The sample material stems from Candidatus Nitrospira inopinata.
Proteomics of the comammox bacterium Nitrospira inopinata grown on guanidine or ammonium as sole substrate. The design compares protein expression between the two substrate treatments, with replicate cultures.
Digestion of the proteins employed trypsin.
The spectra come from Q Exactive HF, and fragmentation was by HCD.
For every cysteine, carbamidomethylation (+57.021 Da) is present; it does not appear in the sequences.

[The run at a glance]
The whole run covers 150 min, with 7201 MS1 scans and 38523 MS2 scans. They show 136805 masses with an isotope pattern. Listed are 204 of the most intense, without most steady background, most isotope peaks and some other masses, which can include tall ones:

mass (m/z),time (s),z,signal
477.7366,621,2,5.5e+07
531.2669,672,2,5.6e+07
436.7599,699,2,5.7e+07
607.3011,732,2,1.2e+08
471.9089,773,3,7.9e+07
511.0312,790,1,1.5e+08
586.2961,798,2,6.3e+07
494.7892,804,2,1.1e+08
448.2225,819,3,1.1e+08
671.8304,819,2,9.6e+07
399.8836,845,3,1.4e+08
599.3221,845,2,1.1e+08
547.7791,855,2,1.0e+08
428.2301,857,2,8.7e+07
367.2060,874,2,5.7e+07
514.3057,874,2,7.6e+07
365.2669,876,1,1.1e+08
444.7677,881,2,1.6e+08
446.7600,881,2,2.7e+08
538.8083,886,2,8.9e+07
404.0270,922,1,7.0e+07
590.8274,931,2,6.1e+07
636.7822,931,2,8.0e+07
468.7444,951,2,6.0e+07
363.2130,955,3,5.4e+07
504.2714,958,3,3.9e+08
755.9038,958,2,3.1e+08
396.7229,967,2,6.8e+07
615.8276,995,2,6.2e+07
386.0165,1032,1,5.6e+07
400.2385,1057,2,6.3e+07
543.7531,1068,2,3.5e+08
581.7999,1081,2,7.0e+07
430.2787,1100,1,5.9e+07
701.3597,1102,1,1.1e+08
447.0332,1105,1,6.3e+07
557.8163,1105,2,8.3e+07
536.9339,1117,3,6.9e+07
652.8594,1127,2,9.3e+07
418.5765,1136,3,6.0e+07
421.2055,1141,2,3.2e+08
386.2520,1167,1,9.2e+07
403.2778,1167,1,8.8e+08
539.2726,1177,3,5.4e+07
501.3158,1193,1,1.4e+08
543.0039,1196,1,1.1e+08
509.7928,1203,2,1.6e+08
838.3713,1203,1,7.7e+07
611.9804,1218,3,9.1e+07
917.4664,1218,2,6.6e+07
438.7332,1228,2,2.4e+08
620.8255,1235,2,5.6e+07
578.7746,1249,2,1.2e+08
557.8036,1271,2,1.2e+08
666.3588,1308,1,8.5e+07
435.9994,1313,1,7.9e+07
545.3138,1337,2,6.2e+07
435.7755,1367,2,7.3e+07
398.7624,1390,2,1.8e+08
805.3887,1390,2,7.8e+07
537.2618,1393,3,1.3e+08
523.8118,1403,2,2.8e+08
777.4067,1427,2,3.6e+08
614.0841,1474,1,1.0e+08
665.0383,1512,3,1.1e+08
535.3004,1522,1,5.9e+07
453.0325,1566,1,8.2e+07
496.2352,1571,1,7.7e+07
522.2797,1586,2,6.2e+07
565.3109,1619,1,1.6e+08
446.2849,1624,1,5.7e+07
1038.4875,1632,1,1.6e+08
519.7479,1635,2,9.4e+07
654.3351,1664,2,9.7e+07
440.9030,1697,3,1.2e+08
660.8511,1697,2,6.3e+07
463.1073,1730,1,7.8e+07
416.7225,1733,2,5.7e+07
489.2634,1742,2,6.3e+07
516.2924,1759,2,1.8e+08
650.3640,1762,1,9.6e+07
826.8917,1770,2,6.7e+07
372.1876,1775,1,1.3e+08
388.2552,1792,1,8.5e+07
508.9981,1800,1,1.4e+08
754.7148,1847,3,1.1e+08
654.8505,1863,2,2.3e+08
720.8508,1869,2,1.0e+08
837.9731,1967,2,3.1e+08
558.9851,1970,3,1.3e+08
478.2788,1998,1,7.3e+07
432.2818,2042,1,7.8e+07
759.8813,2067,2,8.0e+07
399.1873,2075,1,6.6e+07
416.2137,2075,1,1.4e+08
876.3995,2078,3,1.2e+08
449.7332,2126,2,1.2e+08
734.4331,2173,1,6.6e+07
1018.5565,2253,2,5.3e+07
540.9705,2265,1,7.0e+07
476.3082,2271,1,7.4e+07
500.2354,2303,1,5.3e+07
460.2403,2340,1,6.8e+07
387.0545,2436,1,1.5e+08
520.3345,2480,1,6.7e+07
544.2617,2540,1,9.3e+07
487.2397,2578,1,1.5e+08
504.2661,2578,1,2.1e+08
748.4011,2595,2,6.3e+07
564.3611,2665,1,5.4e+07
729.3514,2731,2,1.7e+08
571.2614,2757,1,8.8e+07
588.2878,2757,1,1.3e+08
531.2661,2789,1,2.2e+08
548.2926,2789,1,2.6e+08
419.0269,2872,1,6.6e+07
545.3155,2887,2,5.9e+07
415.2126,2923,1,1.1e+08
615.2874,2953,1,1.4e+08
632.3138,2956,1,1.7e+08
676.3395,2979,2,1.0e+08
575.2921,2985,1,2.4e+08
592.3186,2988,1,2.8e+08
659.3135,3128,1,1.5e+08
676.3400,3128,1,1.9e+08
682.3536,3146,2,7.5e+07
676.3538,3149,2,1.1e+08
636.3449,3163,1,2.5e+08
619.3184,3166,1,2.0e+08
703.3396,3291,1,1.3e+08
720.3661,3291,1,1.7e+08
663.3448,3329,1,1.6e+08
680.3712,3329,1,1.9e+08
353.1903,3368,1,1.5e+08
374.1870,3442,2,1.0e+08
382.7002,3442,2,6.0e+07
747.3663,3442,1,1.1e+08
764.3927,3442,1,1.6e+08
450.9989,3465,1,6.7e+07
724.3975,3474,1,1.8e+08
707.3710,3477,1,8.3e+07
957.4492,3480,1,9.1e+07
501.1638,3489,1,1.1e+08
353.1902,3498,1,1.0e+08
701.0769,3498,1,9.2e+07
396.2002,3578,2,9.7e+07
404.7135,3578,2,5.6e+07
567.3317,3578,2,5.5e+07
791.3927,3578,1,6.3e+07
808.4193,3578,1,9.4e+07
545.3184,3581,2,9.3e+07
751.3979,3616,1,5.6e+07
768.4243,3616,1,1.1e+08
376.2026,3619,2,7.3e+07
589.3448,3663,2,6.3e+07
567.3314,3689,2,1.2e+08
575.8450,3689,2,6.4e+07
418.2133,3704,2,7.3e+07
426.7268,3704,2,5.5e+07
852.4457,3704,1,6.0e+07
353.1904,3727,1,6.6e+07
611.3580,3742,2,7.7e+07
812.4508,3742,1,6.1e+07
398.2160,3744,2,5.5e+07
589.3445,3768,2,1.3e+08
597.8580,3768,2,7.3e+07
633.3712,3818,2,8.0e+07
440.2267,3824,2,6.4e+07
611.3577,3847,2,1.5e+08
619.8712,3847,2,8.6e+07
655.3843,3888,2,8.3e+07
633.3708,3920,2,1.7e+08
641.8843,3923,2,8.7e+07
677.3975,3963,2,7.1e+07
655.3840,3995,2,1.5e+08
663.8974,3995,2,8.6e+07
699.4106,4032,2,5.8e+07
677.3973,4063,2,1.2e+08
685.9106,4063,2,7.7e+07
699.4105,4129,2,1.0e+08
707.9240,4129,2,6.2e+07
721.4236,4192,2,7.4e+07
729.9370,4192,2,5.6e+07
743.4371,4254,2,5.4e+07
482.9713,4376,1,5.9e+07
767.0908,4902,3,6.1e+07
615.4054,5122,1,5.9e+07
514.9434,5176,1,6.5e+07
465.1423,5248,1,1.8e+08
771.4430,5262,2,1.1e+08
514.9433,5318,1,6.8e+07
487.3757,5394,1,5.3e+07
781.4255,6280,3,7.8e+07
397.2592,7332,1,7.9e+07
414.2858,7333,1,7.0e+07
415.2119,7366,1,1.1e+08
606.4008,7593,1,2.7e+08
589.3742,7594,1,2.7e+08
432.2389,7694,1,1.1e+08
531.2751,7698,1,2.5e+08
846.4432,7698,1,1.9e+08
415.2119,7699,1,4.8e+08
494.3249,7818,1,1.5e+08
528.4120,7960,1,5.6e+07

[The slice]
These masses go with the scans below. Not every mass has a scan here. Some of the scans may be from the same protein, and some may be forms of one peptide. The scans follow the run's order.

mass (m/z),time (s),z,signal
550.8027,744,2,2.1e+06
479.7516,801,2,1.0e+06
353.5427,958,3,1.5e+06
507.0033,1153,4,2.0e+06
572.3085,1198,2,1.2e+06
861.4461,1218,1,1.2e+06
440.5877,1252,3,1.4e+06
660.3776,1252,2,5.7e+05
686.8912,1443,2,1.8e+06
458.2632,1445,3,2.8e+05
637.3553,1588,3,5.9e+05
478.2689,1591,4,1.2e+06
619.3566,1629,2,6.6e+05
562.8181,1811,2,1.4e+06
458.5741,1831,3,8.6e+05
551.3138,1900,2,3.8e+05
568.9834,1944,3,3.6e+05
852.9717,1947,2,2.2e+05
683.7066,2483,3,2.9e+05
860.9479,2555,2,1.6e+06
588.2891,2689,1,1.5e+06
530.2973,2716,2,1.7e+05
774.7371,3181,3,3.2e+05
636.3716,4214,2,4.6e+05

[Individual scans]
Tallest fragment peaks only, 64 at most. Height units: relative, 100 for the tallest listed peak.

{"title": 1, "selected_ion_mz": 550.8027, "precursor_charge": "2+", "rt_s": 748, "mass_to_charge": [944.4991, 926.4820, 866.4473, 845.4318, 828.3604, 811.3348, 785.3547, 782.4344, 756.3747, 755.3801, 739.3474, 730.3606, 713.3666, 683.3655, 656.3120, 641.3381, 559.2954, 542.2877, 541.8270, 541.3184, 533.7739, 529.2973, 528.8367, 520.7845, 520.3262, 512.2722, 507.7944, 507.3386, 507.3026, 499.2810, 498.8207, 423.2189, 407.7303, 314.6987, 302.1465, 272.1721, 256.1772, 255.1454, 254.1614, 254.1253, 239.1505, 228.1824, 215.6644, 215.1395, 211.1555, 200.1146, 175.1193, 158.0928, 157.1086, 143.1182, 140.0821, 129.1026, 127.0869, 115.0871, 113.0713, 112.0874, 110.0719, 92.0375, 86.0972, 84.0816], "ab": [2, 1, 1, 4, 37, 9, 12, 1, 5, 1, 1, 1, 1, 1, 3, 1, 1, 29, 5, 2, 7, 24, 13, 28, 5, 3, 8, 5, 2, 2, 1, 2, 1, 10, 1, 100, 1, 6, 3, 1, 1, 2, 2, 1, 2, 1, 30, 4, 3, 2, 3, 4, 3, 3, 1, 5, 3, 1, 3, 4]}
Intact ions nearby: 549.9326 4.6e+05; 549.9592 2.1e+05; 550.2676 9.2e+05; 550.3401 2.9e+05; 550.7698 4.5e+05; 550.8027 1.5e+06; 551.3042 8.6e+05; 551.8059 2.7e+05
Peak identities:
- 175.1193: y1
- 845.4318: y8
- 423.2189: y8^2
- 944.4991: y9
- 256.1772: b2
- 683.3655: b6
- 782.4344: b7
- 926.4820: b9
- 157.1086: y1-H2O
- 158.0928: y1-NH3
- 302.1465: y3-NH3
- 730.3606: y7-H2O
- 239.1505: b2-NH3
- 228.1824: a2
- 542.2877: p-NH3^2
- 112.0874: imm. R-NH3
Likeliest peptide: RVPCAVVSGR
Probability: 65%
Competing matches: something else (prob. 35%)

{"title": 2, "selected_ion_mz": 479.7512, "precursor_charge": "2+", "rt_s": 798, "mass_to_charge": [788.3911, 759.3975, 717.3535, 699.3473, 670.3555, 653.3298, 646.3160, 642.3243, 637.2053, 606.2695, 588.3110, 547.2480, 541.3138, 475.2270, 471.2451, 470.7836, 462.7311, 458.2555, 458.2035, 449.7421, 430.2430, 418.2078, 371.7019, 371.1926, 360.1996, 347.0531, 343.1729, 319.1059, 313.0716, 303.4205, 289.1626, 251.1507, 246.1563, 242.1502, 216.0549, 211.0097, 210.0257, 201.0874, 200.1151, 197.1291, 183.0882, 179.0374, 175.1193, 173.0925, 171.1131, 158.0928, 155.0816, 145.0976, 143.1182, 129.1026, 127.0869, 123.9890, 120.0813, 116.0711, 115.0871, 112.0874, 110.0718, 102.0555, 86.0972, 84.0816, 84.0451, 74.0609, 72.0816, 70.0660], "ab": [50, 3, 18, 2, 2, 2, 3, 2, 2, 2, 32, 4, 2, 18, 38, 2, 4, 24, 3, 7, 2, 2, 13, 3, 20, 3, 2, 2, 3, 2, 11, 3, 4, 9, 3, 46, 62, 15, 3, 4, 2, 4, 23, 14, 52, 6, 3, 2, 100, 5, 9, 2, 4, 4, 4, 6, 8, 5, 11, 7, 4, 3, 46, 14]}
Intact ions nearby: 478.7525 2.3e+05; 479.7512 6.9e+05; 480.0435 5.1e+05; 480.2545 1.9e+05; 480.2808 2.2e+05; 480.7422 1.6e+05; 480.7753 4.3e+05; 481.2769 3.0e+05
Peak identities:
- 175.1193: y1
- 246.1563: y2
- 360.1996: y3
- 475.2270: y4
- 588.3110: y5
- 717.3535: y6
- 788.3911: y7
- 171.1131: b2
- 242.1502: b3
- 371.1926: b4
- 158.0928: y1-NH3
- 343.1729: y3-NH3
- 458.2035: y4-NH3
- 699.3473: y6-H2O
- 143.1182: a2
- 173.0925: int. AE-CO
- 201.0874: int. AE
- 72.0816: imm. V
- 84.0451: imm. E-H2O
- 86.0972: imm. L/I
- 102.0555: imm. E
- 112.0874: imm. R-NH3
Likeliest peptide: AVAEIDNAR
Probability: 99%

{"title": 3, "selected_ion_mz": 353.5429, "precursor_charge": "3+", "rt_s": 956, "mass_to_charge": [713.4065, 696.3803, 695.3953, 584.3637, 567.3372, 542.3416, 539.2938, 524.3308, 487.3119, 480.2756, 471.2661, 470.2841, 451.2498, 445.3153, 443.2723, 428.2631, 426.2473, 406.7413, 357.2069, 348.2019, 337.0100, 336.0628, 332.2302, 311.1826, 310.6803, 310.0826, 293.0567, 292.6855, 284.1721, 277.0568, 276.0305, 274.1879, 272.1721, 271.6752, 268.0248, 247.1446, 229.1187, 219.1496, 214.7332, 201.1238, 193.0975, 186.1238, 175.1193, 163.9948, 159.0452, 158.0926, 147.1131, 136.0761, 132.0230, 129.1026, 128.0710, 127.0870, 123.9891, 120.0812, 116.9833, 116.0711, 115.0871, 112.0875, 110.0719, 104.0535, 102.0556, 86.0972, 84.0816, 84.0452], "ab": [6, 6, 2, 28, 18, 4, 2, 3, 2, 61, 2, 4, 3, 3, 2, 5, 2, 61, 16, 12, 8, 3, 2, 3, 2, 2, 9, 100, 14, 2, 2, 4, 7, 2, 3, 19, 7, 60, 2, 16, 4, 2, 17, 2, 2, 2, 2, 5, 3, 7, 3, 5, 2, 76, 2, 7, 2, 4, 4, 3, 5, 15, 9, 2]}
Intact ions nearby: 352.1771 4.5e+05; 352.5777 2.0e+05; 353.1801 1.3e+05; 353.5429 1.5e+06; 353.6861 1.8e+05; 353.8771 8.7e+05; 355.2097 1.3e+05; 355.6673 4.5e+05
Peak identities:
- 175.1193: y1
- 274.1879: y2
- 487.3119: y4
- 584.3637: y5
- 292.6855: y5^2
- 713.4065: y6
- 357.2069: y6^2
- 406.7413: y7^2
- 480.2756: y8^2
- 247.1446: b2
- 158.0926: y1-NH3
- 470.2841: y4-NH3
- 567.3372: y5-NH3
- 284.1721: y5-NH3^2
- 695.3953: y6-H2O
- 696.3803: y6-NH3
- 348.2019: y6-H2O^2
- 471.2661: y8-H2O^2
- 219.1496: a2
- 201.1238: int. VE-CO
- 229.1187: int. VE
- 311.1826: int. PGR
- 84.0452: imm. E-H2O
- 102.0556: imm. E
- 112.0875: imm. R-NH3
- 120.0812: imm. F
Likeliest peptide: VFVEPGRVR
Probability: 99%

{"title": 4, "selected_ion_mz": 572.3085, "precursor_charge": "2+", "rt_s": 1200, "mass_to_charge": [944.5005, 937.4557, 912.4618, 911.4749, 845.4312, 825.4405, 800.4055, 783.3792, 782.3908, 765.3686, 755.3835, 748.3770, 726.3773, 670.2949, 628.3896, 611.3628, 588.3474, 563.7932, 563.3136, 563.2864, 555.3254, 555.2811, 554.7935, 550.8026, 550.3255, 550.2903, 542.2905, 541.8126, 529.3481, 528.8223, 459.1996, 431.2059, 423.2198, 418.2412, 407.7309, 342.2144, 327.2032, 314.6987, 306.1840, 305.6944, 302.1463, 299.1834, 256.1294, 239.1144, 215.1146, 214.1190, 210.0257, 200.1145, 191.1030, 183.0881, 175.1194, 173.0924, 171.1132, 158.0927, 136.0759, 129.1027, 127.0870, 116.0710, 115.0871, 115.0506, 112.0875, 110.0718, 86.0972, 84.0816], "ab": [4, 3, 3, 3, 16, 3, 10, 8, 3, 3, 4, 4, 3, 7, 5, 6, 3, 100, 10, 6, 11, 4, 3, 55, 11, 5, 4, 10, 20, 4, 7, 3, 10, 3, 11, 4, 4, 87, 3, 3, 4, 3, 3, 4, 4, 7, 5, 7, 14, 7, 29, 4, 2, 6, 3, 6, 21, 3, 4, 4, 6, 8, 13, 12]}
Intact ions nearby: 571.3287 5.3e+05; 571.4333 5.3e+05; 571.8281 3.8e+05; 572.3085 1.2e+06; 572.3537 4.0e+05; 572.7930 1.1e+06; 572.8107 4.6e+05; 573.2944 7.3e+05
Peak identities:
- 175.1194: y1
- 418.2412: y4
- 588.3474: y6
- 748.3770: y7
- 845.4312: y8
- 423.2198: y8^2
- 944.5005: y9
- 200.1145: b1
- 299.1834: b2
- 726.3773: b6
- 825.4405: b7
- 158.0927: y1-NH3
- 215.1146: y2-NH3
- 302.1463: y3-NH3
- 563.7932: p-NH3^2
- 112.0875: imm. R-NH3
Likeliest peptide: [+43.0058]-RVPCAVVSGR
Probability: 85%
Competing matches: something else (prob. 15%)

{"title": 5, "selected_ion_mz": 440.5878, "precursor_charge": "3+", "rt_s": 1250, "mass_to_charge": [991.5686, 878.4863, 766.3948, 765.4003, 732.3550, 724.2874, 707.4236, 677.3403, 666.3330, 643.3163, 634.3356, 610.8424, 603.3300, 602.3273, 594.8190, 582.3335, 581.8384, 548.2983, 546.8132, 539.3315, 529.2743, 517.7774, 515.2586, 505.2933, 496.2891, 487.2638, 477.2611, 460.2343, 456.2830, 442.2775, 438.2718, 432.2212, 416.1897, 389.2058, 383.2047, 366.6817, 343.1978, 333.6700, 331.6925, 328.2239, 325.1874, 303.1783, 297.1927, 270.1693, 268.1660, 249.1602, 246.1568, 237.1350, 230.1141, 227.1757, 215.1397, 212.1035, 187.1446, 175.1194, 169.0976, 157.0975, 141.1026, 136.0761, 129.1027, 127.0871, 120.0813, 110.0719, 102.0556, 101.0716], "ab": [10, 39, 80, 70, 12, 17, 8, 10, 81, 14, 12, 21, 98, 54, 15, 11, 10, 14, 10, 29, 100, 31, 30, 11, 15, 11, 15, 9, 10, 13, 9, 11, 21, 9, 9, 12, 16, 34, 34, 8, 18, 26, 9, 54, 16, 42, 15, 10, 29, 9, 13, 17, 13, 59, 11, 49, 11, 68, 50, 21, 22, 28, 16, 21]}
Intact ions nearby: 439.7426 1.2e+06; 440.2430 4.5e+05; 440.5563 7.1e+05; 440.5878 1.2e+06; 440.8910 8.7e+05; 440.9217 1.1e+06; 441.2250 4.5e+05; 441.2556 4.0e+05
Peak identities:
- 175.1194: y1
- 303.1783: y2
- 432.2212: y3
- 529.2743: y4
- 666.3330: y5
- 333.6700: y5^2
- 765.4003: y6
- 383.2047: y6^2
- 878.4863: y7
- 991.5686: y8
- 496.2891: y8^2
- 546.8132: y9^2
- 582.3335: y10^2
- 610.8424: y11^2
- 157.0975: b2
- 602.3273: y11-NH3^2
- 129.1027: a2
- 187.1446: int. TL-CO
- 212.1035: int. GAT-H2O
- 215.1397: int. TL
- 227.1757: int. LL
- 230.1141: int. GAT
- 237.1350: int. VH
- 328.2239: int. TLL
- 343.1978: int. GATL
- 101.0716: imm. Q
- 102.0556: imm. E
- 110.0719: imm. H
Likeliest peptide: VGATLLVHPEQR
Probability: 99%

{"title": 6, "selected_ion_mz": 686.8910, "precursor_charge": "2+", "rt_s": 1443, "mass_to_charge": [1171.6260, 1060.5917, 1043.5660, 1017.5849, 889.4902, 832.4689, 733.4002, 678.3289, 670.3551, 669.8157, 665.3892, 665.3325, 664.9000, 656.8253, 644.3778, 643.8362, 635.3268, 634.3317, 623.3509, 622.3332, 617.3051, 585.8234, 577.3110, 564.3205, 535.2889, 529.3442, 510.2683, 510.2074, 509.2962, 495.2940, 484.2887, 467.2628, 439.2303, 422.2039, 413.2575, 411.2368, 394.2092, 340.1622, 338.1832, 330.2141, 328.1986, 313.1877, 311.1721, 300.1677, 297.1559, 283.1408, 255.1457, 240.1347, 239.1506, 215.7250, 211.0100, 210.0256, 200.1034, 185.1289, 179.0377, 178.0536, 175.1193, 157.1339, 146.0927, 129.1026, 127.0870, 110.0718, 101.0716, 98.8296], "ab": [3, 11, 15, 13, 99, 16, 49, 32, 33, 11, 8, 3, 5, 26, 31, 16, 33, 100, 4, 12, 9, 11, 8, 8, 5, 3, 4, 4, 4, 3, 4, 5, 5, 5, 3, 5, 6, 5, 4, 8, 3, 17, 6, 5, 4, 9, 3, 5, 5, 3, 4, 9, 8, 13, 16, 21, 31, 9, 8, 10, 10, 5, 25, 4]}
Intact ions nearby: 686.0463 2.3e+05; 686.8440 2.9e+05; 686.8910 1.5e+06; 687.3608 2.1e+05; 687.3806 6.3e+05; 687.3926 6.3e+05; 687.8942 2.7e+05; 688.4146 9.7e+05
Peak identities:
- 175.1193: y1
- 338.1832: y2
- 634.3317: y5
- 733.4002: y6
- 832.4689: y7
- 889.4902: y8
- 1060.5917: y9
- 185.1289: b2
- 313.1877: b3
- 484.2887: b4
- 617.3051: y5-NH3
- 1043.5660: y9-NH3
- 1171.6260: y10-NH3
- 467.2628: b4-NH3
- 623.3509: b6-NH3
- 1017.5849: b10-H2O
- 509.2962: b10-H2O^2
- 157.1339: a2
- 200.1034: int. AQ
- 297.1559: int. PAQ
- 300.1677: int. QK[+43.0058]
- 328.1986: int. K[+43.0058]GV
- 101.0716: imm. Q
Likeliest peptide: IAQK[+43.0058]GVVPAQYR
Probability: 90%

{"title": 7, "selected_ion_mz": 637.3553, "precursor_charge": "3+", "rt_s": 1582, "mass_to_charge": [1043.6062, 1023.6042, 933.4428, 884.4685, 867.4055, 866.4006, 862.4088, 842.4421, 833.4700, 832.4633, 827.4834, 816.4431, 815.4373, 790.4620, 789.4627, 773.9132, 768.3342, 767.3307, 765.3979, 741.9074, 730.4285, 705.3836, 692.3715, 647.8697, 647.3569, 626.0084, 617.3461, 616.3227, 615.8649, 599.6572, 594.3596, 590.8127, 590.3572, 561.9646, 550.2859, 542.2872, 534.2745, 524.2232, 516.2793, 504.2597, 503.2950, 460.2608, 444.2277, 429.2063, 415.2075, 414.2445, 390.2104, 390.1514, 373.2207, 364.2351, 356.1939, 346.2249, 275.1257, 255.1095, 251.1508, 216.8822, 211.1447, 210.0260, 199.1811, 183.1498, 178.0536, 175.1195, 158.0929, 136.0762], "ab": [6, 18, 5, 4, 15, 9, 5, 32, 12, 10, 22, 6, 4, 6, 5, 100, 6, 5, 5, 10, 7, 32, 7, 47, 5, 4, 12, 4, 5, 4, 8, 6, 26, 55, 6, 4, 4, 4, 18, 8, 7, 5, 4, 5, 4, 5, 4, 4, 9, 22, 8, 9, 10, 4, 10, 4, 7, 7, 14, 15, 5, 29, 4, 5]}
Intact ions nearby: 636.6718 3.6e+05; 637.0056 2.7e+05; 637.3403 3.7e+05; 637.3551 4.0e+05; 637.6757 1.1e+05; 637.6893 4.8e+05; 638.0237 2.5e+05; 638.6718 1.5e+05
Peak identities:
- 175.1195: y1
- 373.2207: y3
- 504.2597: y4
- 617.3461: y5
- 730.4285: y6
- 827.4834: y7
- 414.2445: y7^2
- 1023.6042: y9
- 590.3572: y10^2
- 647.8697: y11^2
- 705.3836: y12^2
- 773.9132: y13^2
- 516.2793: y13^3
- 842.4421: y14^2
- 561.9646: y14^3
- 599.6572: y15^3
- 364.2351: b3
- 251.1508: b4^2
- 616.3227: b5
- 444.2277: b7^2
- 542.2872: b9^2
- 590.8127: b10^2
- 647.3569: b11^2
- 158.0929: y1-NH3
- 356.1939: y3-NH3
- 503.2950: y9-H2O^2
- 765.3979: y13-NH3^2
- 346.2249: b3-H2O
- 199.1811: a2
- 183.1498: int. PL-CO
- 211.1447: int. PL
- 275.1257: int. HH
- 390.1514: int. HHD
- 524.2232: int. HDDR
Likeliest peptide: LLHHDDRPVPLIMPTR
Probability: 99%

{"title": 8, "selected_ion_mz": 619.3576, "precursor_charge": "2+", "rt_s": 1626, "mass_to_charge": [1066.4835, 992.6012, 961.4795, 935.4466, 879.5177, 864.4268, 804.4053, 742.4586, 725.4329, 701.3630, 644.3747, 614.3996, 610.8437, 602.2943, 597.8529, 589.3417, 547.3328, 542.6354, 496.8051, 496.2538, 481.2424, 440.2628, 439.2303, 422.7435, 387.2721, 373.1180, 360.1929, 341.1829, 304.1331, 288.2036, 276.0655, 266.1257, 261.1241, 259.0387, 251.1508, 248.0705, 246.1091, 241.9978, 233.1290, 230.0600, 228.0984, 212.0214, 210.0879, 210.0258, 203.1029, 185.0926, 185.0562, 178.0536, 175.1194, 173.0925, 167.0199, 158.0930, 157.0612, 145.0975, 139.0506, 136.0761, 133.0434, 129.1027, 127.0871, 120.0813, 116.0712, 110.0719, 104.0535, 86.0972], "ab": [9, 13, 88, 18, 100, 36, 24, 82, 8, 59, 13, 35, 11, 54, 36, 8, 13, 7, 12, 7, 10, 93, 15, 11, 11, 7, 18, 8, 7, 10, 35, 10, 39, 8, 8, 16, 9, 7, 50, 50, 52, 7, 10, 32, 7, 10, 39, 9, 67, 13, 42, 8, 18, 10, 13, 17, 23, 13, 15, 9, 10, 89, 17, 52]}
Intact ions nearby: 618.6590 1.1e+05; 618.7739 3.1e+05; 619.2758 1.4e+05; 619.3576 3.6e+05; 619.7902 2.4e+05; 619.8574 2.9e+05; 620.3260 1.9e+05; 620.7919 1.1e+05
Peak identities:
- 175.1194: y1
- 288.2036: y2
- 387.2721: y3
- 614.3996: y5
- 742.4586: y6
- 879.5177: y7
- 440.2628: y7^2
- 992.6012: y8
- 496.8051: y8^2
- 547.3328: y9^2
- 246.1091: b2
- 496.2538: b4
- 158.0930: y1-NH3
- 725.4329: y6-NH3
- 228.0984: b2-H2O
- 341.1829: b3-H2O
- 610.8437: p-NH3^2
- 251.1508: int. IH
- 266.1257: int. HQ
- 86.0972: imm. L/I
- 110.0719: imm. H
Likeliest peptide: [+43.0058]-TTIHQNLVIR
Probability: 90%

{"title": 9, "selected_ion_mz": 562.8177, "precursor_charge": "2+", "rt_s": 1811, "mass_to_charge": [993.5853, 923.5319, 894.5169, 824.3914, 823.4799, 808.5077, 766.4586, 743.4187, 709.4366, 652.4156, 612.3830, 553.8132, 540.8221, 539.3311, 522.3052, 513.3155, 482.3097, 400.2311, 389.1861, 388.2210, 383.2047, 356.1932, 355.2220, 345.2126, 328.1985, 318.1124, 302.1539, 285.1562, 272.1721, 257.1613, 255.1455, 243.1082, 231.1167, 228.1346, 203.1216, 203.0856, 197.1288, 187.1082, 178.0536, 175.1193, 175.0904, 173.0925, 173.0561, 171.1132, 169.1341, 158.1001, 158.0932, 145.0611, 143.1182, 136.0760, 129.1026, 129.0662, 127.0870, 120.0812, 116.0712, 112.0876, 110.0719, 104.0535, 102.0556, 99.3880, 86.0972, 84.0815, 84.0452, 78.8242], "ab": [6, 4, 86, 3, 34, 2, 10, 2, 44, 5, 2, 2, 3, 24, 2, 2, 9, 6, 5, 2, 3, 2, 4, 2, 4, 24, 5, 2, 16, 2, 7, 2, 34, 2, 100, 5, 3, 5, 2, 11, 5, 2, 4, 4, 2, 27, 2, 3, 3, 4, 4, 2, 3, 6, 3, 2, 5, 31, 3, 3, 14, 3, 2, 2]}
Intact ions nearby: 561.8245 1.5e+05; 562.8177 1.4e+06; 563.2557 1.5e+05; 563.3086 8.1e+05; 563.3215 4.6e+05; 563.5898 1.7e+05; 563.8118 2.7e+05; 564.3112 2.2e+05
Peak identities:
- 175.1193: y1
- 272.1721: y2
- 482.3097: y4
- 539.3311: y5
- 652.4156: y6
- 709.4366: y7
- 355.2220: y7^2
- 766.4586: y8
- 823.4799: y9
- 894.5169: y10
- 993.5853: y11
- 231.1167: b2
- 302.1539: b3
- 158.0932: y1-NH3
- 255.1455: y2-NH3
- 522.3052: y5-NH3
- 203.1216: a2
- 553.8132: p-H2O^2
- 129.0662: int. AG
- 143.1182: int. VA-CO
- 171.1132: int. VA
- 228.1346: int. VAG
- 243.1082: int. AGGG
- 285.1562: int. VAGG
- 86.0972: imm. L/I
- 104.0535: imm. M
- 112.0876: imm. R-NH3
Likeliest peptide: MVAGGGLGPLPR
Probability: 99%

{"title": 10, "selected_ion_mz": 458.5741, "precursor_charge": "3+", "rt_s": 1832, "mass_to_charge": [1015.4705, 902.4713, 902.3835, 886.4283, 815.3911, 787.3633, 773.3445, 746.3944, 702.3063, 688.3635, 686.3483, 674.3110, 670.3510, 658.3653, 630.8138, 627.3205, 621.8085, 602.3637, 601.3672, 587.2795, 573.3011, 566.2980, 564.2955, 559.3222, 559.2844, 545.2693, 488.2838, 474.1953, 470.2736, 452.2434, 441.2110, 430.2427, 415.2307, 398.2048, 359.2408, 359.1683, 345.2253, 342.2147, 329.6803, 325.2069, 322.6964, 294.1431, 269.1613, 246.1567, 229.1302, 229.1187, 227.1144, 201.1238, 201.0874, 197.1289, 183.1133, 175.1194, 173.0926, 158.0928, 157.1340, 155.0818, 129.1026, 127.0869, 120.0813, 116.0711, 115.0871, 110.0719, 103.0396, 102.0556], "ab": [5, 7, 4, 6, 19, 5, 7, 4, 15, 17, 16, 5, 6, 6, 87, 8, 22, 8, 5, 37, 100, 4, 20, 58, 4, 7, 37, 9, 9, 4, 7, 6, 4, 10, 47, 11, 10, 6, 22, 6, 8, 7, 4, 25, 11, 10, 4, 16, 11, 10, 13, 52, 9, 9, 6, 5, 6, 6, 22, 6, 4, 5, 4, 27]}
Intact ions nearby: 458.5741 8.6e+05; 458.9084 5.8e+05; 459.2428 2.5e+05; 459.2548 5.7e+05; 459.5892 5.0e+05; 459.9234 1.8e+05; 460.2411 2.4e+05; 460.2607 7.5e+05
Peak identities:
- 175.1194: y1
- 246.1567: y2
- 359.2408: y3
- 488.2838: y4
- 559.3222: y5
- 688.3635: y6
- 573.3011: y10^2
- 630.8138: y11^2
- 229.1187: b2
- 587.2795: b5
- 294.1431: b5^2
- 686.3483: b6
- 815.3911: b7
- 886.4283: b8
- 1015.4705: b9
- 158.0928: y1-NH3
- 229.1302: y2-NH3
- 342.2147: y3-NH3
- 470.2736: y4-H2O
- 670.3510: y6-H2O
- 564.2955: y10-H2O^2
- 621.8085: y11-H2O^2
- 201.1238: a2
- 559.2844: a5
- 173.0926: int. EA-CO
- 201.0874: int. EA
- 359.1683: int. DSR
- 474.1953: int. DSRD
- 102.0556: imm. E
Likeliest peptide: LDSRDVEAELAR
Probability: 99%

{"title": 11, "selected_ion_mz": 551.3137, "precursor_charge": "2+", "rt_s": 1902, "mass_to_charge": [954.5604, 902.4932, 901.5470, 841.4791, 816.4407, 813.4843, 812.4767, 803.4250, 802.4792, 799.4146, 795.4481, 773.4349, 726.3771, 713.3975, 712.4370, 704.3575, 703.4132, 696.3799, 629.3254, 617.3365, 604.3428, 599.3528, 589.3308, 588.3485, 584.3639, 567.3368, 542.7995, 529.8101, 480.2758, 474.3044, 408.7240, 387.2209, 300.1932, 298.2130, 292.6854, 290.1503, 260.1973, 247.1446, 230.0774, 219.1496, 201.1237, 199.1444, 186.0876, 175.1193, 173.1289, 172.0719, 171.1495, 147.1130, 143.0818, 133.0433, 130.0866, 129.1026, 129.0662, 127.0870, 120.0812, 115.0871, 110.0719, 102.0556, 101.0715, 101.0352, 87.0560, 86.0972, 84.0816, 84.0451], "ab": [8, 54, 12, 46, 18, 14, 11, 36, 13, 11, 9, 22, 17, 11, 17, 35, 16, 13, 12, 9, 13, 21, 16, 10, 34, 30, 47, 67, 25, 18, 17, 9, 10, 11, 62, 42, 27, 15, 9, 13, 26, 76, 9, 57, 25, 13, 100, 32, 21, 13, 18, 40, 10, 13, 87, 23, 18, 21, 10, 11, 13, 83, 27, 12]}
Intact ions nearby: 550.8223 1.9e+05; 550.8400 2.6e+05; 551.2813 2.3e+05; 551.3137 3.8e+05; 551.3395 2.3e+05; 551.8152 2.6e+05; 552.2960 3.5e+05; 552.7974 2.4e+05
Compared with scan 3, this peptide measures about 43.01 Da heavier. Shared peaks include that scan's y1, y5, y5^2 and y8^2. Shifted by that mass: that scan's b2 to 290.1503.
Peak identities:
- 175.1193: y1
- 584.3639: y5
- 292.6854: y5^2
- 812.4767: y7
- 480.2758: y8^2
- 143.0818: b1
- 290.1503: b2
- 567.3368: y5-NH3
- 696.3799: y6-NH3
- 795.4481: y7-NH3
- 115.0871: a1
- 542.7995: p-NH3^2
- 84.0451: imm. E-H2O
- 102.0556: imm. E
- 120.0812: imm. F
Likeliest peptide: [+43.0058]-VFVEPGRVR
Probability: 85%
Competing matches: something else (prob. 15%)

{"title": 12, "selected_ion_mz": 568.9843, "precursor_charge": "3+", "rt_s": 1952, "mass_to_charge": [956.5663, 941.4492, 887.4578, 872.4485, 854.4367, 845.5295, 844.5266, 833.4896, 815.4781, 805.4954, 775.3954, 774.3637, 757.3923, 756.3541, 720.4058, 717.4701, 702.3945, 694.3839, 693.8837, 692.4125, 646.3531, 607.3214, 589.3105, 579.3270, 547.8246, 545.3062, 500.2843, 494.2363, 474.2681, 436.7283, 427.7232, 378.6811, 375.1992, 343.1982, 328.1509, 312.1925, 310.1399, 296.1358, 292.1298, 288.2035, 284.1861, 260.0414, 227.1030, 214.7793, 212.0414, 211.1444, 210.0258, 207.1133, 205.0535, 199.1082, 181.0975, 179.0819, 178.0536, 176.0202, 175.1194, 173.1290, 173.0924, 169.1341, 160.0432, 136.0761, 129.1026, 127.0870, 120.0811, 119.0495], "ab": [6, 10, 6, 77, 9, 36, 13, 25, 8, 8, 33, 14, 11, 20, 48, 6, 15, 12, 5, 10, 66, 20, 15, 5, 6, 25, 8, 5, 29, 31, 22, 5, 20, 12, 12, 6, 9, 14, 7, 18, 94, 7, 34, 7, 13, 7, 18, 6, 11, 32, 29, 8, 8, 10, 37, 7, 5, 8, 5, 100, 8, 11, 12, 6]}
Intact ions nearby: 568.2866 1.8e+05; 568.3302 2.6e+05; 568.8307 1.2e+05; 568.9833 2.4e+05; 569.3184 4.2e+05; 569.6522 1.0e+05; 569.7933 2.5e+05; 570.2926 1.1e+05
Peak identities:
- 175.1194: y1
- 375.1992: y3
- 474.2681: y4
- 545.3062: y5
- 646.3531: y6
- 775.3954: y7
- 872.4485: y8
- 436.7283: y8^2
- 296.1358: b3
- 494.2363: b5
- 607.3214: b6
- 720.4058: b7
- 833.4896: b8
- 757.3923: y7-H2O
- 854.4367: y8-H2O
- 427.7232: y8-H2O^2
- 589.3105: b6-H2O
- 702.3945: b7-H2O
- 815.4781: b8-H2O
- 579.3270: a6
- 692.4125: a7
- 805.4954: a8
- 173.0924: int. TA
- 181.0975: int. PT-H2O
- 199.1082: int. PT
- 211.1444: int. LP
- 227.1030: int. PE
- 310.1399: int. PET-H2O
- 312.1925: int. PTI
- 328.1509: int. PET
- 343.1982: int. TAVA
Likeliest peptide: GTHPTILLPETAVAER
Probability: 99%

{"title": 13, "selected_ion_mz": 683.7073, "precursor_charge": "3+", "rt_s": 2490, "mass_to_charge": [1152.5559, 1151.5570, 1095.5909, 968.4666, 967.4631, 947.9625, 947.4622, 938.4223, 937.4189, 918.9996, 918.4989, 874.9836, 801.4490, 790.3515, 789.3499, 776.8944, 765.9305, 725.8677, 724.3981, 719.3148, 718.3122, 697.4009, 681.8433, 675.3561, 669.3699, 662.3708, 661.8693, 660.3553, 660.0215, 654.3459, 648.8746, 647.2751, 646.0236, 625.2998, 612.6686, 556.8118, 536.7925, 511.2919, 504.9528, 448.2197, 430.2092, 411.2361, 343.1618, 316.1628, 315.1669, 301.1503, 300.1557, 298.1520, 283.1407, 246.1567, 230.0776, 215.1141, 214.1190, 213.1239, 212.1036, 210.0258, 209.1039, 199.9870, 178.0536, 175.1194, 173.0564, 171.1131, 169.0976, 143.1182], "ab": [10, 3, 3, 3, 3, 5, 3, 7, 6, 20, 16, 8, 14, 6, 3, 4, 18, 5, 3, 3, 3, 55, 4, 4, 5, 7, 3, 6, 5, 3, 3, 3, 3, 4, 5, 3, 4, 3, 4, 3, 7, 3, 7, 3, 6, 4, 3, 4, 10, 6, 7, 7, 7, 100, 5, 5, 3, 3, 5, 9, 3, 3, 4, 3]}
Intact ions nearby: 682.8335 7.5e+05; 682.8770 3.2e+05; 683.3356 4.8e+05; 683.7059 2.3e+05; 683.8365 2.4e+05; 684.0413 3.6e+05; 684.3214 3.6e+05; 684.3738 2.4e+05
Peak identities:
- 175.1194: y1
- 556.8118: y10^2
- 648.8746: y12^2
- 697.4009: y13^2
- 765.9305: y14^2
- 801.4490: y15^2
- 874.9836: y16^2
- 918.4989: y17^2
- 612.6686: y17^3
- 214.1190: b2
- 301.1503: b3
- 448.2197: b4
- 215.1141: y2-NH3
- 1095.5909: y10-NH3
- 283.1407: b3-H2O
- 430.2092: b4-H2O
- 918.9996: y17^2 13C
Likeliest peptide: [+43.0058]-AVSFAHPALPERLTGVQGR
Probability: 80%
Competing matches: something else (prob. 20%)

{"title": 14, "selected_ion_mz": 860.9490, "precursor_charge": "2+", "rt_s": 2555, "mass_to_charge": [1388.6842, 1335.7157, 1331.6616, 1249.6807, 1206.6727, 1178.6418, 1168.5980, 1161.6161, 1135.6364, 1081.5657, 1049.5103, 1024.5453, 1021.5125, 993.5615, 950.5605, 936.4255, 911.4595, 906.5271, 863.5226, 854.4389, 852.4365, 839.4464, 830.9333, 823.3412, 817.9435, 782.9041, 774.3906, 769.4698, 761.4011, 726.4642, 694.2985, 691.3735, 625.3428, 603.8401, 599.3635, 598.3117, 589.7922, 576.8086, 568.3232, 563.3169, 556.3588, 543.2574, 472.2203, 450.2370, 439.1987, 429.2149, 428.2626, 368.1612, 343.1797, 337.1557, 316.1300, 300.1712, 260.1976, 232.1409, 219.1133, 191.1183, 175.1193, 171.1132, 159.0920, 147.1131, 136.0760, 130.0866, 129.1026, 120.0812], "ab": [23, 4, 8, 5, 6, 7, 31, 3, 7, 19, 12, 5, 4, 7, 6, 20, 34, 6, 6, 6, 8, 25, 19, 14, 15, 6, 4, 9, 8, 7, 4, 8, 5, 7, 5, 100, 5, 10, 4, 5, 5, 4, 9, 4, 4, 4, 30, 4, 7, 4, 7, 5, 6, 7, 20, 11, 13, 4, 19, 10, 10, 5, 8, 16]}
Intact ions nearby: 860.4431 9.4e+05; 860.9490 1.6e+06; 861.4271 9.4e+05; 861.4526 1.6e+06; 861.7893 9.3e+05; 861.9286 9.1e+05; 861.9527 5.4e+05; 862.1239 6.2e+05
Peak identities:
- 175.1193: y1
- 563.3169: y5
- 691.3735: y6
- 854.4389: y7
- 911.4595: y8
- 1024.5453: y9
- 1081.5657: y10
- 1168.5980: y11
- 1331.6616: y12
- 1388.6842: y13
- 219.1133: b2
- 191.1183: a2
- 120.0812: imm. F
- 136.0760: imm. Y
Likeliest peptide: FAIGYSGIGYQTSTVR isolated at M+1
Probability: 90%

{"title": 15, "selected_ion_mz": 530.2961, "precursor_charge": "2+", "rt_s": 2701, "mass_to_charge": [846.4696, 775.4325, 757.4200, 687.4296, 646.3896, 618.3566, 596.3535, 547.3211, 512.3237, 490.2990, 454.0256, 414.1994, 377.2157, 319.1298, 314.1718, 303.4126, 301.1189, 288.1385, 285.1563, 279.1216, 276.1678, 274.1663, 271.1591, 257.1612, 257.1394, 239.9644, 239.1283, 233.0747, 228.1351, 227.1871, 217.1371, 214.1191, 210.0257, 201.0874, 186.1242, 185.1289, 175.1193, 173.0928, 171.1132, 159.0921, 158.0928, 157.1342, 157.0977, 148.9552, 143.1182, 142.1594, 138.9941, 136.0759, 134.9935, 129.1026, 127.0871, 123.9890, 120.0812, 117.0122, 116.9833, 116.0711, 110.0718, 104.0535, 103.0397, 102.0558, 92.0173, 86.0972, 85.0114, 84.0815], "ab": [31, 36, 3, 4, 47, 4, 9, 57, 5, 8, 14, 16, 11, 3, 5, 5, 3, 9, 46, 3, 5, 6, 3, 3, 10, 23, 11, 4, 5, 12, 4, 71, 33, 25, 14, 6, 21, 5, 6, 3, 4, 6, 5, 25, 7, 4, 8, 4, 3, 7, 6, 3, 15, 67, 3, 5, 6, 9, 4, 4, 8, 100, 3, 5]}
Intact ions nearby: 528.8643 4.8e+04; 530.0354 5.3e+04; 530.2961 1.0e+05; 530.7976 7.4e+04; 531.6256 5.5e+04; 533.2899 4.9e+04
Peak identities:
- 175.1193: y1
- 276.1678: y2
- 377.2157: y3
- 490.2990: y4
- 547.3211: y5
- 274.1663: y5^2
- 646.3896: y6
- 775.4325: y7
- 846.4696: y8
- 214.1191: b2
- 285.1563: b3
- 414.1994: b4
- 158.0928: y1-NH3
- 757.4200: y7-H2O
- 186.1242: a2
- 257.1612: a3
- 129.1026: int. VG-CO
- 143.1182: int. GL-CO
- 157.0977: int. VG
- 157.1342: int. LA-CO
- 171.1132: int. GL
- 173.0928: int. AE-CO
- 185.1289: int. LA
- 201.0874: int. AE
- 314.1718: int. LAE
- 86.0972: imm. L/I
- 102.0558: imm. E
Likeliest peptide: [+43.0058]-GLAEVGLTTR
Probability: 85%
Competing matches: something else (prob. 15%)

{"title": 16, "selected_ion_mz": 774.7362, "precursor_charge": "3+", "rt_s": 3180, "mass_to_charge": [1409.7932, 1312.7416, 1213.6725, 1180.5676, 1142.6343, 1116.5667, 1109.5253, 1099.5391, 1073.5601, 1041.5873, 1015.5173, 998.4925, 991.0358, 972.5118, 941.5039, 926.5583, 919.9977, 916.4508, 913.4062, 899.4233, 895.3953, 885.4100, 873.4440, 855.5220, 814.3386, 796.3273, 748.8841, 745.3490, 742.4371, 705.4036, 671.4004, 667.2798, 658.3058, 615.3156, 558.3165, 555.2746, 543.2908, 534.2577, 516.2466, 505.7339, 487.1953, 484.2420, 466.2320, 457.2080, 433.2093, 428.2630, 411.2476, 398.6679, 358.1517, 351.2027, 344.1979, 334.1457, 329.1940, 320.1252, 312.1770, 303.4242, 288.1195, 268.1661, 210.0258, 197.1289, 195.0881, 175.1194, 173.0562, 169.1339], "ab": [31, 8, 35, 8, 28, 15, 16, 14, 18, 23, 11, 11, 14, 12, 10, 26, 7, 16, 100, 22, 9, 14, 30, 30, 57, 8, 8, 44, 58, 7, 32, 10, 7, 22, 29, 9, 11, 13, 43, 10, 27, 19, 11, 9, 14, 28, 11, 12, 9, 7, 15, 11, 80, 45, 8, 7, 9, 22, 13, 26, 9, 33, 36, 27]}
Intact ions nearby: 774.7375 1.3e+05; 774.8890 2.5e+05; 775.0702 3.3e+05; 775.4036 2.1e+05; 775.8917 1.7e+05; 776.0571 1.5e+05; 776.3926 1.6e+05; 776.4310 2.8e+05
Peak identities:
- 175.1194: y1
- 312.1770: y2
- 411.2476: y3
- 558.3165: y4
- 671.4004: y5
- 742.4371: y6
- 855.5220: y7
- 428.2630: y7^2
- 926.5583: y8
- 1041.5873: y9
- 1142.6343: y10
- 1213.6725: y11
- 1312.7416: y12
- 1409.7932: y13
- 705.4036: y13^2
- 195.0881: b2
- 358.1517: b3
- 487.1953: b4
- 814.3386: b7
- 913.4062: b8
- 457.2080: b8^2
- 505.7339: b9^2
- 1109.5253: b10
- 1180.5676: b11
- 667.2798: b6-H2O
- 334.1457: b6-H2O^2
- 796.3273: b7-H2O
- 398.6679: b7-H2O^2
- 895.3953: b8-H2O
- 885.4100: a8
- 169.1339: int. VP-CO
- 197.1289: int. VP
- 268.1661: int. PVA
- 288.1195: int. ATD
- 484.2420: int. PVATD
- 555.2746: int. PVATDA
Likeliest peptide: HGYEPTEVPVATDALAIFVHR
Probability: 99%

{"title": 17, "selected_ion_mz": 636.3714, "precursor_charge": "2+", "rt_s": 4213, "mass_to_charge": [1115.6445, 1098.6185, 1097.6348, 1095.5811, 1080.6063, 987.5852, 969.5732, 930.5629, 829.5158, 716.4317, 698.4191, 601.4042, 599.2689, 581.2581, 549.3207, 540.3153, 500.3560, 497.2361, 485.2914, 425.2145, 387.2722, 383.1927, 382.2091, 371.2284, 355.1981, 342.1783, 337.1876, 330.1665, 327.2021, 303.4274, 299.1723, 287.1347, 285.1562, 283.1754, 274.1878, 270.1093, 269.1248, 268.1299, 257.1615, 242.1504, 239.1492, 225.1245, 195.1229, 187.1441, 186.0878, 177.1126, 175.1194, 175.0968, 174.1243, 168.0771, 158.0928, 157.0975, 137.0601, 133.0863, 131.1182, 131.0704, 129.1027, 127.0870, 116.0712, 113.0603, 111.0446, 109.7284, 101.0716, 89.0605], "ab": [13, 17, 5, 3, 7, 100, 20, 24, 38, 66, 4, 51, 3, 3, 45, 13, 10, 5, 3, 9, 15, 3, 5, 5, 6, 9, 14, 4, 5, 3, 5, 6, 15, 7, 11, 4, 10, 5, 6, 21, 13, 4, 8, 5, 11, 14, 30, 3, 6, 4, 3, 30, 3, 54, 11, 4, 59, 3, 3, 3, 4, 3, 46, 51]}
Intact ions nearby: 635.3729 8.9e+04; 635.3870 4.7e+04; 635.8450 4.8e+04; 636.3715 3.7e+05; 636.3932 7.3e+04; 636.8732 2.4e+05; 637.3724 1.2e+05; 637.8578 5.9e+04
Peak identities:
- 175.1194: y1
- 274.1878: y2
- 387.2722: y3
- 500.3560: y4
- 601.4042: y5
- 716.4317: y6
- 829.5158: y7
- 930.5629: y8
- 987.5852: y9
- 1115.6445: y10
- 157.0975: b1
- 285.1562: b2
- 342.1783: b3
- 158.0928: y1-NH3
- 698.4191: y6-H2O
- 969.5732: y9-H2O
- 485.2914: y9-H2O^2
- 1098.6185: y10-NH3
- 549.3207: y10-H2O^2
- 268.1299: b2-NH3
- 425.2145: b4-H2O
- 129.1027: a1
- 257.1615: a2
- 186.0878: int. QG
- 269.1248: int. QGT-H2O
- 287.1347: int. QGT
- 330.1665: int. TID
- 101.0716: imm. Q
Likeliest peptide: [+43.0058]-IQGTIDTLLVR
Probability: 85%
Competing matches: something else (prob. 15%)

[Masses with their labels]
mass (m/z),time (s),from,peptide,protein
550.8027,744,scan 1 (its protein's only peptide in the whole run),RVPCAVVSGR (uncertain),"Trehalose 6-phosphate phosphatase (A0A0S4KYS1), if the peptide is right (rests on one peptide)"
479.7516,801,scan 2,AVAEIDNAR,"Putative RND-type efflux transporter, membrane-fusion protein (A0A0S4KR91)"
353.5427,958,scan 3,VFVEPGRVR,YhdP central domain-containing protein (A0A0S4KV02)
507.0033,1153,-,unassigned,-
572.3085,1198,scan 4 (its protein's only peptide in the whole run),[+43.0058]-RVPCAVVSGR,Trehalose 6-phosphate phosphatase (A0A0S4KYS1) (rests on one peptide)
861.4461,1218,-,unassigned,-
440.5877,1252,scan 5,VGATLLVHPEQR,YhdP central domain-containing protein (A0A0S4KV02)
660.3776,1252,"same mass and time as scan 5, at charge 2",VGATLLVHPEQR,YhdP central domain-containing protein (A0A0S4KV02)
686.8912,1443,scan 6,IAQK[+43.0058]GVVPAQYR,"Putative Sulfite reductase, contains SirA-like domain (A0A0S4KSR1)"
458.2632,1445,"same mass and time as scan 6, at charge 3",IAQK[+43.0058]GVVPAQYR,"Putative Sulfite reductase, contains SirA-like domain (A0A0S4KSR1)"
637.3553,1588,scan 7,LLHHDDRPVPLIMPTR,"Putative Sulfite reductase, contains SirA-like domain (A0A0S4KSR1)"
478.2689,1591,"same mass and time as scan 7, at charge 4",LLHHDDRPVPLIMPTR,"Putative Sulfite reductase, contains SirA-like domain (A0A0S4KSR1)"
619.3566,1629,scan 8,[+43.0058]-TTIHQNLVIR,"Putative Sulfite reductase, contains SirA-like domain (A0A0S4KSR1)"
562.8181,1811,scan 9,MVAGGGLGPLPR,"Putative Sulfite reductase, contains SirA-like domain (A0A0S4KSR1)"
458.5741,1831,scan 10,LDSRDVEAELAR,"Putative RND-type efflux transporter, membrane-fusion protein (A0A0S4KR91)"
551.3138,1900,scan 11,[+43.0058]-VFVEPGRVR,YhdP central domain-containing protein (A0A0S4KV02)
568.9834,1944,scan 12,GTHPTILLPETAVAER,"Putative RND-type efflux transporter, membrane-fusion protein (A0A0S4KR91)"
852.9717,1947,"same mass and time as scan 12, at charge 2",GTHPTILLPETAVAER,"Putative RND-type efflux transporter, membrane-fusion protein (A0A0S4KR91)"
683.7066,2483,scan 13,[+43.0058]-AVSFAHPALPERLTGVQGR (uncertain),"YhdP central domain-containing protein (A0A0S4KV02), if the peptide is right"
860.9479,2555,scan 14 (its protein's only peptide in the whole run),FAIGYSGIGYQTSTVR isolated at M+1,Putative Phosphate binding protein of ABC-type phosphate transport system (A0A0S4KSZ4) (rests on one peptide)
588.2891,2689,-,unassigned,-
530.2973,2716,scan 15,[+43.0058]-GLAEVGLTTR,"Putative Sulfite reductase, contains SirA-like domain (A0A0S4KSR1)"
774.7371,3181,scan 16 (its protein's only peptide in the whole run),HGYEPTEVPVATDALAIFVHR,Putative Phosphate binding protein of ABC-type phosphate transport system (A0A0S4KSZ4) (rests on one peptide)
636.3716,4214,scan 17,[+43.0058]-IQGTIDTLLVR,"Putative RND-type efflux transporter, membrane-fusion protein (A0A0S4KR91)"

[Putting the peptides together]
- Scans 2, 10, 12 and 17: 4 peptides of Putative RND-type efflux transporter, membrane-fusion protein (NITINOP_0715, A0A0S4KR91, Candidatus Nitrospira). These scans cover residues 70-80, 94-114 and 269-284 of its 350 residues.
- Scans 3, 5 and 11: 2 peptides of YhdP central domain-containing protein (NITINOP_2161, A0A0S4KV02, Candidatus Nitrospira). These scans cover residues 178-189 and 401-409 of its 1123 residues. Scan 13 may belong here too.
- Scans 6, 7, 8, 9 and 15: 5 peptides of Putative Sulfite reductase, contains SirA-like domain (NITINOP_1273, A0A0S4KSR1, Candidatus Nitrospira). These scans cover residues 117-126, 211-222, 296-311, 383-392 and 666-677 of its 834 residues.
- Scans 14 and 16: 2 peptides of Putative Phosphate binding protein of ABC-type phosphate transport system (NITINOP_1321, A0A0S4KSZ4, Candidatus Nitrospira). These scans cover residues 121-141 and 233-248 of its 354 residues.